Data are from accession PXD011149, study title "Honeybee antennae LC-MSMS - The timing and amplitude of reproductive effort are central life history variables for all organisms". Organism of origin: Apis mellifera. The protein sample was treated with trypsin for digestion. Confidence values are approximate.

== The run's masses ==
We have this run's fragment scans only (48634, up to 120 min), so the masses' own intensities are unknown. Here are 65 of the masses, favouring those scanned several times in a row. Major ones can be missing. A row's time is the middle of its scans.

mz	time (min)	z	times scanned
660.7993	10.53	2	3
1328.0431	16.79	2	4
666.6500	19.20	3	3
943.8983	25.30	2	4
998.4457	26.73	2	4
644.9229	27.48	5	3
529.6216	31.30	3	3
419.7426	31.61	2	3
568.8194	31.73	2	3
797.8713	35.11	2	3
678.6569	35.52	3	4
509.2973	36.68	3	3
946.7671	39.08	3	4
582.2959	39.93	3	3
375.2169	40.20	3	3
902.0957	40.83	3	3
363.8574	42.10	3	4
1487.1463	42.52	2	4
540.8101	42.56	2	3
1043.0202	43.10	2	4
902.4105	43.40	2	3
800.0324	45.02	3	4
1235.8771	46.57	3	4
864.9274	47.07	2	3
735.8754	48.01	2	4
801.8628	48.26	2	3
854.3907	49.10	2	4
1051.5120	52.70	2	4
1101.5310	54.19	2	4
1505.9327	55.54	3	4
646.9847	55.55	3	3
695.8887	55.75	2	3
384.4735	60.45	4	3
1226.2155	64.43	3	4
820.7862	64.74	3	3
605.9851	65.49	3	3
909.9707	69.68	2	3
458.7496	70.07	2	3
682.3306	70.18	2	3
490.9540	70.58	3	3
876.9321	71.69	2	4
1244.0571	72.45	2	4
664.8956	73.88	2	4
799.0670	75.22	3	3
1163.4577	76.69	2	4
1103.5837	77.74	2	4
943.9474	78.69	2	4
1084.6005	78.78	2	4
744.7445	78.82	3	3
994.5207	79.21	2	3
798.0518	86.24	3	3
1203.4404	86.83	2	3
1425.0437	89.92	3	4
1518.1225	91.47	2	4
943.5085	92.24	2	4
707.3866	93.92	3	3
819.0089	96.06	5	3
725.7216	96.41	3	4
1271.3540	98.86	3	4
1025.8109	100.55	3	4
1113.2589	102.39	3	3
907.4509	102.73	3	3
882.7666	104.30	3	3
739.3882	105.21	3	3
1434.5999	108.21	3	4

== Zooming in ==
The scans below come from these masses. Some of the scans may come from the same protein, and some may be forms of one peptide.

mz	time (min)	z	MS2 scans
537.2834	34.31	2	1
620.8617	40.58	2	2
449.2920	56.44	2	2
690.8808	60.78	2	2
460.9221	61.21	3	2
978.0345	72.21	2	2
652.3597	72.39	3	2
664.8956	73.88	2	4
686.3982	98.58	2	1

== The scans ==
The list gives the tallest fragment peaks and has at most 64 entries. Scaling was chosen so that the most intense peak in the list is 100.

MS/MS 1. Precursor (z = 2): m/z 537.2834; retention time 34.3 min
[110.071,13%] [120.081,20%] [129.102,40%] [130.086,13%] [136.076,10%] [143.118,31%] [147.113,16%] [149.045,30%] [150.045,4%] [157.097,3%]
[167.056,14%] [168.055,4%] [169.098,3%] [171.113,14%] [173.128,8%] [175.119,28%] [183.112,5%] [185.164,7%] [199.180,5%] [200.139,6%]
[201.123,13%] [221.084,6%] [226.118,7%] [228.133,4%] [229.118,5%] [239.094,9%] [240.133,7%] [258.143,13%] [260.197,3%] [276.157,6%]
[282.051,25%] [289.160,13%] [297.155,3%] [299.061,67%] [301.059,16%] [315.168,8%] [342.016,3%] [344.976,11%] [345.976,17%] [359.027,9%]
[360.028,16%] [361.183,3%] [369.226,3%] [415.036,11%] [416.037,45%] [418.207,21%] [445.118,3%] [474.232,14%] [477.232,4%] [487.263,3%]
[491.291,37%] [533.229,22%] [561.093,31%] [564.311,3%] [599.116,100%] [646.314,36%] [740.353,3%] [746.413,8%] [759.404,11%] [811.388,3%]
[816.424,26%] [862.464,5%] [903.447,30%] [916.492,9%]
Ranking: {"GLSGLLDENR": "99%"}
From: Cullin-4A (409279, A0A7M7TEW7)
Marked peaks:
mz,ion
175.12,y1+
289.16,y2+
418.21,y3+
533.23,y4+
646.31,y5+
759.40,y6+
816.42,y7+
903.45,y8+
171.11,b2+
258.14,b3+
315.17,b4+
240.13,b3-H2O+
297.16,b4-H2O+
143.12,a2+

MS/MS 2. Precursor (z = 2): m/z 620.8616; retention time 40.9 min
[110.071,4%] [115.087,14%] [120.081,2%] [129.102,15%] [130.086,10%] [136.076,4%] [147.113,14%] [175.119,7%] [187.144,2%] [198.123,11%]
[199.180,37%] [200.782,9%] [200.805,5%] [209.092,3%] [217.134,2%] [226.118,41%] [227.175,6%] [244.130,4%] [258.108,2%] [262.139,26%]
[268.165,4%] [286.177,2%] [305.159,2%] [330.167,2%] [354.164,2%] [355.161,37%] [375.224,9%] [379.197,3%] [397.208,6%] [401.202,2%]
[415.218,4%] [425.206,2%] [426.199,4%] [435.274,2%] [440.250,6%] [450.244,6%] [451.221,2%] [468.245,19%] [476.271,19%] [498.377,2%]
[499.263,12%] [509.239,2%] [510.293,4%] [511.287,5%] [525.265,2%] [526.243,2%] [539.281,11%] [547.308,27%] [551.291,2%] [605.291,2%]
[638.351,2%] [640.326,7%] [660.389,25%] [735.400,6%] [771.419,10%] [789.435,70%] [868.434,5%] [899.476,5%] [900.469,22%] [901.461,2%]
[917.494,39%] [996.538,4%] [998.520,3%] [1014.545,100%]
Ranking: {"LLPQEIATIDK": "99%"}
From: tRNA (guanine(26)-N(2))-dimethyltransferase (LOC552018, A0A7M7GNJ2)
Marked peaks:
mz,ion
147.11,y1+
262.14,y2+
375.22,y3+
476.27,y4+
547.31,y5+
660.39,y6+
789.44,y7+
917.49,y8+
1014.55,y9+
227.18,b2+
129.10,y1-H2O+
130.09,y1-NH3+
244.13,y2-H2O+
771.42,y7-H2O+
899.48,y8-H2O+
900.47,y8-NH3+
450.24,y8-H2O++
996.54,y9-H2O+
499.26,y9-NH3++
199.18,a2+
198.12,int. PQ-CO
226.12,int. PQ
258.11,int. QE
268.17,int. IAT-H2O
286.18,int. IAT
330.17,int. TID
355.16,int. PQE
401.20,int. ATID
415.22,int. EIAT
468.25,int. LPQE
539.28,int. PQEIA
640.33,int. PQEIAT

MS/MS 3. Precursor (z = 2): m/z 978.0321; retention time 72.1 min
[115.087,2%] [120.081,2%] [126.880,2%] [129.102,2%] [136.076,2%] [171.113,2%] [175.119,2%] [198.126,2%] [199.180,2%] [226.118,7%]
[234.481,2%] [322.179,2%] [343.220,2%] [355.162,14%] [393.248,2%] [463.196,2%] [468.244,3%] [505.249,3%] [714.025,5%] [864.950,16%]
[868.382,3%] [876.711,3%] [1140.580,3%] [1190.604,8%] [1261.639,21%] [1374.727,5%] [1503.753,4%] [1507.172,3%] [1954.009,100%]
Against scan 2, the neutral mass is about 714.34 Da heavier. Moved by the same mass: scan 2's y4+ to 1190.60 (y10+ here), y5+ to 1261.64 (y11+ here), y6+ to 1374.73 (y12+ here), y7+ to 1503.75 (y13+ here).
Ranking: {"LLPQEIATIDKLDC[Carbamidomethyl]GLR": "90%"}
From: tRNA (guanine(26)-N(2))-dimethyltransferase (LOC552018, A0A7M7GNJ2)
Marked peaks:
mz,ion
175.12,y1+
505.25,y4+
1190.60,y10+
1261.64,y11+
1374.73,y12+
1503.75,y13+
864.95,y15++
199.18,a2+

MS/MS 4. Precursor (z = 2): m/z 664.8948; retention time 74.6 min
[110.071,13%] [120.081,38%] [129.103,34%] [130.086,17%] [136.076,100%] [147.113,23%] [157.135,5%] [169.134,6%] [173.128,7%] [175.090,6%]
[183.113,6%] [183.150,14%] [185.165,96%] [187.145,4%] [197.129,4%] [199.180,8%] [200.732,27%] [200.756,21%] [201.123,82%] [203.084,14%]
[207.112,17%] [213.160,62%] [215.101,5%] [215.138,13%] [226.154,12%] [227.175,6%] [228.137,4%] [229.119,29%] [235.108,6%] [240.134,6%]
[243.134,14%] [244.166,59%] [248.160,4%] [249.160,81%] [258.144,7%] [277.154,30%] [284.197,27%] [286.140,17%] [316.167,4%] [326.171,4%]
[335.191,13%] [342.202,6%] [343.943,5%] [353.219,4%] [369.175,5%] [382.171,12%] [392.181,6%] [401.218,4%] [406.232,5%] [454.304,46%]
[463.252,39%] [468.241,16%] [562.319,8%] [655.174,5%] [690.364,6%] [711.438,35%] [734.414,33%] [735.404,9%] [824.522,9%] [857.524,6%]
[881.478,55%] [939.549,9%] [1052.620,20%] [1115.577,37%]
Ranking: {"YLIDIGTVPIPK": "99%"}
From: tRNA (guanine(26)-N(2))-dimethyltransferase (LOC552018, A0A7M7GNJ2)
Marked peaks:
mz,ion
147.11,y1+
244.17,y2+
454.30,y4+
711.44,y7+
824.52,y8+
939.55,y9+
277.15,b2+
129.10,y1-H2O+
130.09,y1-NH3+
226.15,y2-H2O+
249.16,a2+
240.13,int. GTV-H2O
258.14,int. GTV
286.14,int. DIG
342.20,int. LID
136.08,Imm-Y
Likely interfering peptide: VIAYFATVGASTK, 2+, precursor 664.37. Ions: b2+ 213.16, y2+ 248.16, b3+ 284.20, y3+ 335.19, y4+ 406.23, y5+ 463.25, y6+ 562.32, y11+ 1115.58

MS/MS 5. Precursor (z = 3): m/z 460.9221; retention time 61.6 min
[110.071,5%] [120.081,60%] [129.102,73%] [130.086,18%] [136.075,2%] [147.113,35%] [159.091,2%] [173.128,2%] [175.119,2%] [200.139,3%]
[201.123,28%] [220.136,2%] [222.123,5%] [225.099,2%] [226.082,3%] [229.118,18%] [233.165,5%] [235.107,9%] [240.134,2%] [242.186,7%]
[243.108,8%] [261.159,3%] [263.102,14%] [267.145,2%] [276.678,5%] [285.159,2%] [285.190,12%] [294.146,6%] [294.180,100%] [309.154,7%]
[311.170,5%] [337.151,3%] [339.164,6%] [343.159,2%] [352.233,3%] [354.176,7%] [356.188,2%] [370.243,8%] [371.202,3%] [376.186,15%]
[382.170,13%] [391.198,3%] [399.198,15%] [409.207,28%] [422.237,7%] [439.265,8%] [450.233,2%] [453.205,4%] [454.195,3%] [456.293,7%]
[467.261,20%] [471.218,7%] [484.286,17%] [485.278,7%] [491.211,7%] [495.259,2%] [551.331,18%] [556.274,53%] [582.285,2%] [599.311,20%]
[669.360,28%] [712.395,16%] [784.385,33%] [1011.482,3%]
Ranking: {"IKQNIDIFDFK": "99%"}
From: tRNA (guanine(26)-N(2))-dimethyltransferase (LOC552018, A0A7M7GNJ2)
Marked peaks:
mz,ion
147.11,y1+
294.18,y2+
409.21,y3+
556.27,y4+
669.36,y5+
784.39,y6+
242.19,b2+
370.24,b3+
484.29,b4+
712.40,b6+
129.10,y1-H2O+
130.09,y1-NH3+
391.20,y3-H2O+
352.23,b3-H2O+
467.26,b4-NH3+
456.29,a4+
201.12,int. ID-CO
229.12,int. ID
233.17,int. IF-CO
235.11,int. FD-CO
243.11,int. QN
261.16,int. IF
263.10,int. FD
343.16,int. NID
371.20,int. KQN
376.19,int. DIF
471.22,int. QNID
491.21,int. DIFD
120.08,Imm-F

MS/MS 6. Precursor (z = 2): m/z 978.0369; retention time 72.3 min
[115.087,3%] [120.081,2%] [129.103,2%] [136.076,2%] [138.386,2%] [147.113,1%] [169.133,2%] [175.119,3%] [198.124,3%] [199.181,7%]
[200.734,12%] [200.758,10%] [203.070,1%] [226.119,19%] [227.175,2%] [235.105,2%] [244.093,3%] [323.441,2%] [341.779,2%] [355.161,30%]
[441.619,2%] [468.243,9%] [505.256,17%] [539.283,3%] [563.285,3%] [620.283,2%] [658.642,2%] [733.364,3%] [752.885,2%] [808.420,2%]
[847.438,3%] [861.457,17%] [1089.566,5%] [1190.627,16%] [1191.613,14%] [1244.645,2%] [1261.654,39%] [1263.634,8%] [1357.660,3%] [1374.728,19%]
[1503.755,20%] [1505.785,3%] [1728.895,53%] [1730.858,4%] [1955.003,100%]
Same precursor as scan 3 and at about the same time. The peaks in common include that scan's y1+, y4+, y10+, y11+ and y12+.
Ranking: {"LLPQEIATIDKLDC[Carbamidomethyl]GLR": "99%"}
From: tRNA (guanine(26)-N(2))-dimethyltransferase (LOC552018, A0A7M7GNJ2)
Marked peaks:
mz,ion
175.12,y1+
505.26,y4+
620.28,y5+
733.36,y6+
861.46,y7+
1089.57,y9+
1190.63,y10+
1261.65,y11+
1374.73,y12+
1728.90,y15+
227.18,b2+
1244.65,y11-NH3+
199.18,a2+
198.12,int. PQ-CO
226.12,int. PQ
355.16,int. PQE
468.24,int. LPQE
539.28,int. PQEIA

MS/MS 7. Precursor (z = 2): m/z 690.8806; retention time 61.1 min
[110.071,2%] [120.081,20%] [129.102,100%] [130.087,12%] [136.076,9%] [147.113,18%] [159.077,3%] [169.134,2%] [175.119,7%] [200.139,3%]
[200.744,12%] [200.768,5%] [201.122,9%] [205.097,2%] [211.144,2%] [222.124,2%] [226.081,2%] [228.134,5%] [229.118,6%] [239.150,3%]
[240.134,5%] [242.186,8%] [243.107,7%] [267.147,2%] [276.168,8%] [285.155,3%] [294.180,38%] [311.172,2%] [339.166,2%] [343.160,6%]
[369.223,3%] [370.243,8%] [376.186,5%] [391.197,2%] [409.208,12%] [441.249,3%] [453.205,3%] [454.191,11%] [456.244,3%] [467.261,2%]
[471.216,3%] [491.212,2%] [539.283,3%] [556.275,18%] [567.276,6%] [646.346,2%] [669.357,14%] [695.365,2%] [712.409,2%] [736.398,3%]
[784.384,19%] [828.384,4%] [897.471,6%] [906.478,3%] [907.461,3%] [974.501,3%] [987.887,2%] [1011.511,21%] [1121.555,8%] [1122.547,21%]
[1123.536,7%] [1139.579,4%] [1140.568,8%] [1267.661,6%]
Same neutral mass as scan 5, at another charge and at about the same time. Recurring here: scan 5's b2+, b3+, y1+, y2+, y3+, y4+, y5+ and y6+.
Ranking: {"IKQNIDIFDFK": "99%"}
From: tRNA (guanine(26)-N(2))-dimethyltransferase (LOC552018, A0A7M7GNJ2)
Marked peaks:
mz,ion
147.11,y1+
294.18,y2+
409.21,y3+
556.28,y4+
669.36,y5+
784.38,y6+
897.47,y7+
1011.51,y8+
1139.58,y9+
1267.66,y10+
242.19,b2+
370.24,b3+
129.10,y1-H2O+
130.09,y1-NH3+
276.17,y2-H2O+
391.20,y3-H2O+
1121.56,y9-H2O+
1122.55,y9-NH3+
467.26,b4-NH3+
695.37,b6-NH3+
200.14,int. NI-CO
201.12,int. ID-CO
228.13,int. NI
229.12,int. ID
243.11,int. QN
343.16,int. NID
376.19,int. DIF
456.24,int. NIDI
471.22,int. QNID
491.21,int. DIFD
120.08,Imm-F

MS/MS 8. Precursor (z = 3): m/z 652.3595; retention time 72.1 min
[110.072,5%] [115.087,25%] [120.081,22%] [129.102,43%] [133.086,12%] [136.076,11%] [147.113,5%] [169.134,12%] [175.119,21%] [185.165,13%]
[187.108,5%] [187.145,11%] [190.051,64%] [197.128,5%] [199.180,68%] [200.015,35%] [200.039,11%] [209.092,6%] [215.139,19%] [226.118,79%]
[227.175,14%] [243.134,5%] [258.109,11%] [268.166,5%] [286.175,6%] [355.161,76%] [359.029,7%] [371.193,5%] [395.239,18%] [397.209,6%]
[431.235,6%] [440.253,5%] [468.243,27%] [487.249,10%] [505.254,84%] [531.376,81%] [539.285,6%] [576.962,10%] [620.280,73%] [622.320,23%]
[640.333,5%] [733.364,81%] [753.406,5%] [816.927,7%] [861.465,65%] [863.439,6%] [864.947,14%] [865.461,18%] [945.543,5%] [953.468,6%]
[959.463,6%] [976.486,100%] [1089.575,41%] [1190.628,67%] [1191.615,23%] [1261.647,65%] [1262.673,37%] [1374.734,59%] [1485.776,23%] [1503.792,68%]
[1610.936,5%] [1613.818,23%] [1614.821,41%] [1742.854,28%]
The same neutral mass as scan 6, in a different charge state and at about the same time. The peaks in common include that scan's y4+, y5+, y6+, y7+, y9+, y10+, y11+ and y12+.
Ranking: {"LLPQEIATIDKLDC[Carbamidomethyl]GLR": "99%"}
From: tRNA (guanine(26)-N(2))-dimethyltransferase (LOC552018, A0A7M7GNJ2)
Marked peaks:
mz,ion
175.12,y1+
505.25,y4+
620.28,y5+
733.36,y6+
861.47,y7+
431.24,y7++
976.49,y8+
1089.58,y9+
1190.63,y10+
1261.65,y11+
1374.73,y12+
1503.79,y13+
864.95,y15++
227.18,b2+
959.46,y8-NH3+
622.32,y11-H2O++
1485.78,y13-H2O+
1613.82,y14-H2O+
1614.82,y14-NH3+
199.18,a2+
187.15,int. TI-CO
197.13,int. TI-H2O
215.14,int. TI
226.12,int. PQ
243.13,int. EI
258.11,int. QE
268.17,int. IAT-H2O
286.18,int. IAT
355.16,int. PQE
371.19,int. QEI
468.24,int. LPQE
539.29,int. PQEIA
640.33,int. PQEIAT

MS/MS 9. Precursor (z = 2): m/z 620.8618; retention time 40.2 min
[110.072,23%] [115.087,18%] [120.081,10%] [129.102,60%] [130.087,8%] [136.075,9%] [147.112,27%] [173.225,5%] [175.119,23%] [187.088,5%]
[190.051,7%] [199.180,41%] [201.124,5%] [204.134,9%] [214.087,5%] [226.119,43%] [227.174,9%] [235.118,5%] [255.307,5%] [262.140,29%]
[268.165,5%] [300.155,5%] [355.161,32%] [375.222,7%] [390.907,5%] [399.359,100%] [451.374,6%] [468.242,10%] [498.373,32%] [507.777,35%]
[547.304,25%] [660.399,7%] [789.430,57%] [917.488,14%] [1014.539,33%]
The same precursor as scan 2. Recurring here: that scan's b2+, y1+, y2+, y3+, y5+, y7+, y8+ and y9+.
Ranking: {"LLPQEIATIDK": "99%"}
From: tRNA (guanine(26)-N(2))-dimethyltransferase (LOC552018, A0A7M7GNJ2)
Marked peaks:
mz,ion
147.11,y1+
262.14,y2+
375.22,y3+
547.30,y5+
789.43,y7+
917.49,y8+
1014.54,y9+
507.78,y9++
227.17,b2+
129.10,y1-H2O+
130.09,y1-NH3+
199.18,a2+
226.12,int. PQ
355.16,int. PQE
468.24,int. LPQE

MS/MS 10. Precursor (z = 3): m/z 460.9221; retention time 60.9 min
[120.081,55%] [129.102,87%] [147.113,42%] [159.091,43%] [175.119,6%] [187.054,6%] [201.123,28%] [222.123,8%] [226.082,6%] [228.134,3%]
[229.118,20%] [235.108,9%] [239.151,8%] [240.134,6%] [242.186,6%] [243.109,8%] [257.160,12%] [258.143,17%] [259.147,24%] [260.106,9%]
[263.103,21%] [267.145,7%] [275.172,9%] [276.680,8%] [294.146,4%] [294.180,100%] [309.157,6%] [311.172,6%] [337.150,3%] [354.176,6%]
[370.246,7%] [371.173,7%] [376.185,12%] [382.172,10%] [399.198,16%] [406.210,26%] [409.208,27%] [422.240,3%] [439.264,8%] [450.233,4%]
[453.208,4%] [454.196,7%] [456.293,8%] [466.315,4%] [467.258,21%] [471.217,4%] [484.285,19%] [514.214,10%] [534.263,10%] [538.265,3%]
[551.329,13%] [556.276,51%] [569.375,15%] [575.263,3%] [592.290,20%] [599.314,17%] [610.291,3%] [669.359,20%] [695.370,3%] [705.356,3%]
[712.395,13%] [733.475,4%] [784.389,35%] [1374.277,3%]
The same precursor as scan 5. Recurring here: scan 5's b4+, b6+, y1+, y2+, y3+, y4+, y5+ and y6+.
Ranking: {"IKQNIDIFDFK": "99%"}
From: tRNA (guanine(26)-N(2))-dimethyltransferase (LOC552018, A0A7M7GNJ2)
Marked peaks:
mz,ion
147.11,y1+
294.18,y2+
409.21,y3+
556.28,y4+
669.36,y5+
784.39,y6+
242.19,b2+
370.25,b3+
484.29,b4+
712.40,b6+
129.10,y1-H2O+
538.27,y4-H2O+
467.26,b4-NH3+
695.37,b6-NH3+
456.29,a4+
201.12,int. ID-CO
228.13,int. NI
229.12,int. ID
235.11,int. FD-CO
243.11,int. QN
257.16,int. KQ
263.10,int. FD
376.19,int. DIF
471.22,int. QNID
120.08,Imm-F

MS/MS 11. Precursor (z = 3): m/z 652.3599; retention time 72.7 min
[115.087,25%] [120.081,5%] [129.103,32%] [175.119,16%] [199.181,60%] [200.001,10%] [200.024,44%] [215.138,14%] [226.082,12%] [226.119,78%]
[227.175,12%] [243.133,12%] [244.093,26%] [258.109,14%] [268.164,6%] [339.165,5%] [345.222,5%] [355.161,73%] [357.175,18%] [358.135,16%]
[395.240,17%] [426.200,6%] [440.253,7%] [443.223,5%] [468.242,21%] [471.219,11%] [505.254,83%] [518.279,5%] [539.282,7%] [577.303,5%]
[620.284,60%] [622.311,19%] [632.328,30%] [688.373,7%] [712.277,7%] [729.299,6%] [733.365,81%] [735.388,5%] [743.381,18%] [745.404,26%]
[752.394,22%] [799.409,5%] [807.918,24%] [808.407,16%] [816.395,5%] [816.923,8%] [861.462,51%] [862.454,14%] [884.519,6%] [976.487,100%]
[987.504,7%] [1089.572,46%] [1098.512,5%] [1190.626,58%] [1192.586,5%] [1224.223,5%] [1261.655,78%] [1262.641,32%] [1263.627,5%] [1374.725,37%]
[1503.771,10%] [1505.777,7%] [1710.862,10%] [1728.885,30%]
Same precursor as scan 8. Shared peaks include that scan's y6+, y7+, y8+, y9+, y10+, y11+, y12+ and y13+.
Ranking: {"LLPQEIATIDKLDC[Carbamidomethyl]GLR": "99%"}
From: tRNA (guanine(26)-N(2))-dimethyltransferase (LOC552018, A0A7M7GNJ2)
Marked peaks:
mz,ion
175.12,y1+
345.22,y3+
505.25,y4+
620.28,y5+
733.37,y6+
861.46,y7+
976.49,y8+
1089.57,y9+
1190.63,y10+
1261.66,y11+
1374.73,y12+
1503.77,y13+
752.39,y13++
1728.89,y15+
227.18,b2+
743.38,y13-H2O++
807.92,y14-NH3++
1710.86,y15-H2O+
199.18,a2+
215.14,int. TI
226.12,int. PQ
243.13,int. EI
258.11,int. QE
355.16,int. PQE
468.24,int. LPQE
539.28,int. PQEIA
Likely interfering peptide: NENIEEIQNQINELEK, 3+, precursor 652.99. Ions: b2+ 244.09, b3+ 358.14, b4+ 471.22, y4+ 518.28, y5+ 632.33, b6+ 729.30, y6+ 745.40, y8+ 987.50

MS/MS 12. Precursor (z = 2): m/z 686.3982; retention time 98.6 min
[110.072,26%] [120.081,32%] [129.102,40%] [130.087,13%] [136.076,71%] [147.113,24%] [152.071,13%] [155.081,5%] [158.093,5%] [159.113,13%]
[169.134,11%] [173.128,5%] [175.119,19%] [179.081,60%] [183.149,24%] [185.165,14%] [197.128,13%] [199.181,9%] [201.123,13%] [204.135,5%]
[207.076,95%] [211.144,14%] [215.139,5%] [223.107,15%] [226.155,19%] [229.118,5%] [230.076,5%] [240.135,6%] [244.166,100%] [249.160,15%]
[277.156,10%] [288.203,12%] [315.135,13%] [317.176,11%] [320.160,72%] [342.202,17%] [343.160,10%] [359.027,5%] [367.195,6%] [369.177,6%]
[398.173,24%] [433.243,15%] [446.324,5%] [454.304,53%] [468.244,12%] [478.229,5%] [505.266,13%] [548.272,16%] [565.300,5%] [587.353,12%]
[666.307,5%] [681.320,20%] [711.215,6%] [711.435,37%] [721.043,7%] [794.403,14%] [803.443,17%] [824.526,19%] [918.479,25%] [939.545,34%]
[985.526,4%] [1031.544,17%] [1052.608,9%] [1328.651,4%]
Against scan 4, this peptide measures about 43.01 Da heavier. Shared peaks include that scan's y1+, y2+, y4+, y7+, y8+ and y9+. Moved by the same mass: that scan's b2+ to 320.16.
Ranking: {"[Carbamyl]-YLIDIGTVPIPK": "90%"}
From: tRNA (guanine(26)-N(2))-dimethyltransferase (LOC552018, A0A7M7GNJ2)
Marked peaks:
mz,ion
147.11,y1+
244.17,y2+
454.30,y4+
711.44,y7+
824.53,y8+
939.55,y9+
207.08,b1+
320.16,b2+
433.24,b3+
548.27,b4+
918.48,b8+
129.10,y1-H2O+
130.09,y1-NH3+
226.16,y2-H2O+
179.08,a1+
169.13,int. VP-CO
173.13,int. TV-CO
183.15,int. PI-CO
197.13,int. VP
201.12,int. TV
211.14,int. PI
229.12,int. ID
342.20,int. LID
136.08,Imm-Y

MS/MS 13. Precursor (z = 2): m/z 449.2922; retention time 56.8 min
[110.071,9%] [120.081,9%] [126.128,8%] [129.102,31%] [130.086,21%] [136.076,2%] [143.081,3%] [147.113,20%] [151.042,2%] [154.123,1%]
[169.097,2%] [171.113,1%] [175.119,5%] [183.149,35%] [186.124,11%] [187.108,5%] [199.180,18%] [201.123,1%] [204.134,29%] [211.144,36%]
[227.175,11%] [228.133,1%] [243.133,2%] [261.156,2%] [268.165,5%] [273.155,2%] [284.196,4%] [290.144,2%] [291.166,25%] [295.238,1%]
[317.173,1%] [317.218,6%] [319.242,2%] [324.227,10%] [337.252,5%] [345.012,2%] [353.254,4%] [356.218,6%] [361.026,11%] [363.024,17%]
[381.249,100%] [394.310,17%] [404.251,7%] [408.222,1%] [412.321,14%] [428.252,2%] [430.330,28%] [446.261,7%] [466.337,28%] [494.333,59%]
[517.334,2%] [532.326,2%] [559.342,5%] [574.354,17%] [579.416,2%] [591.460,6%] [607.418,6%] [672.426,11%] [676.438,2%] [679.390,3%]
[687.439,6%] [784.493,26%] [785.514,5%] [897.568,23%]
Ranking: {"IIPELKGK": "60%"}
From: glyceraldehyde-3-phosphate dehydrogenase (phosphorylating) (413924, A0A7M7GYR6), if the peptide is right
Marked peaks:
mz,ion
147.11,y1+
204.13,y2+
574.35,y5+
784.49,y7+
227.18,b2+
324.23,b3+
129.10,y1-H2O+
130.09,y1-NH3+
186.12,y2-H2O+
187.11,y2-NH3+
676.44,b6-H2O+
199.18,a2+
428.25,int. ELKG

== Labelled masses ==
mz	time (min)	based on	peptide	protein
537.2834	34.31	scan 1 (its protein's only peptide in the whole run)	GLSGLLDENR	Cullin-4A (A0A7M7TEW7) (rests on one peptide)
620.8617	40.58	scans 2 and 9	LLPQEIATIDK	tRNA (guanine(26)-N(2))-dimethyltransferase (A0A7M7GNJ2)
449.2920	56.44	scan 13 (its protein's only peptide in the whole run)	IIPELKGK (uncertain)	glyceraldehyde-3-phosphate dehydrogenase (phosphorylating) (A0A7M7GYR6), if the peptide is right (rests on one peptide)
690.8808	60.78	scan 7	IKQNIDIFDFK	tRNA (guanine(26)-N(2))-dimethyltransferase (A0A7M7GNJ2)
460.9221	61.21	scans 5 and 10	IKQNIDIFDFK	tRNA (guanine(26)-N(2))-dimethyltransferase (A0A7M7GNJ2)
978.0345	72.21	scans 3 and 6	LLPQEIATIDKLDC[Carbamidomethyl]GLR	tRNA (guanine(26)-N(2))-dimethyltransferase (A0A7M7GNJ2)
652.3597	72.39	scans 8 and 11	LLPQEIATIDKLDC[Carbamidomethyl]GLR	tRNA (guanine(26)-N(2))-dimethyltransferase (A0A7M7GNJ2)
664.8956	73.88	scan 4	YLIDIGTVPIPK	tRNA (guanine(26)-N(2))-dimethyltransferase (A0A7M7GNJ2)
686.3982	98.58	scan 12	[Carbamyl]-YLIDIGTVPIPK	tRNA (guanine(26)-N(2))-dimethyltransferase (A0A7M7GNJ2)

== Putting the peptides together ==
- Scans 2, 3, 4, 5, 6, 7, 8, 9, 10, 11 and 12: 4 peptides of tRNA (guanine(26)-N(2))-dimethyltransferase (LOC552018, A0A7M7GNJ2). These scans cover residues 770-781 and 788-815 of its 834 residues.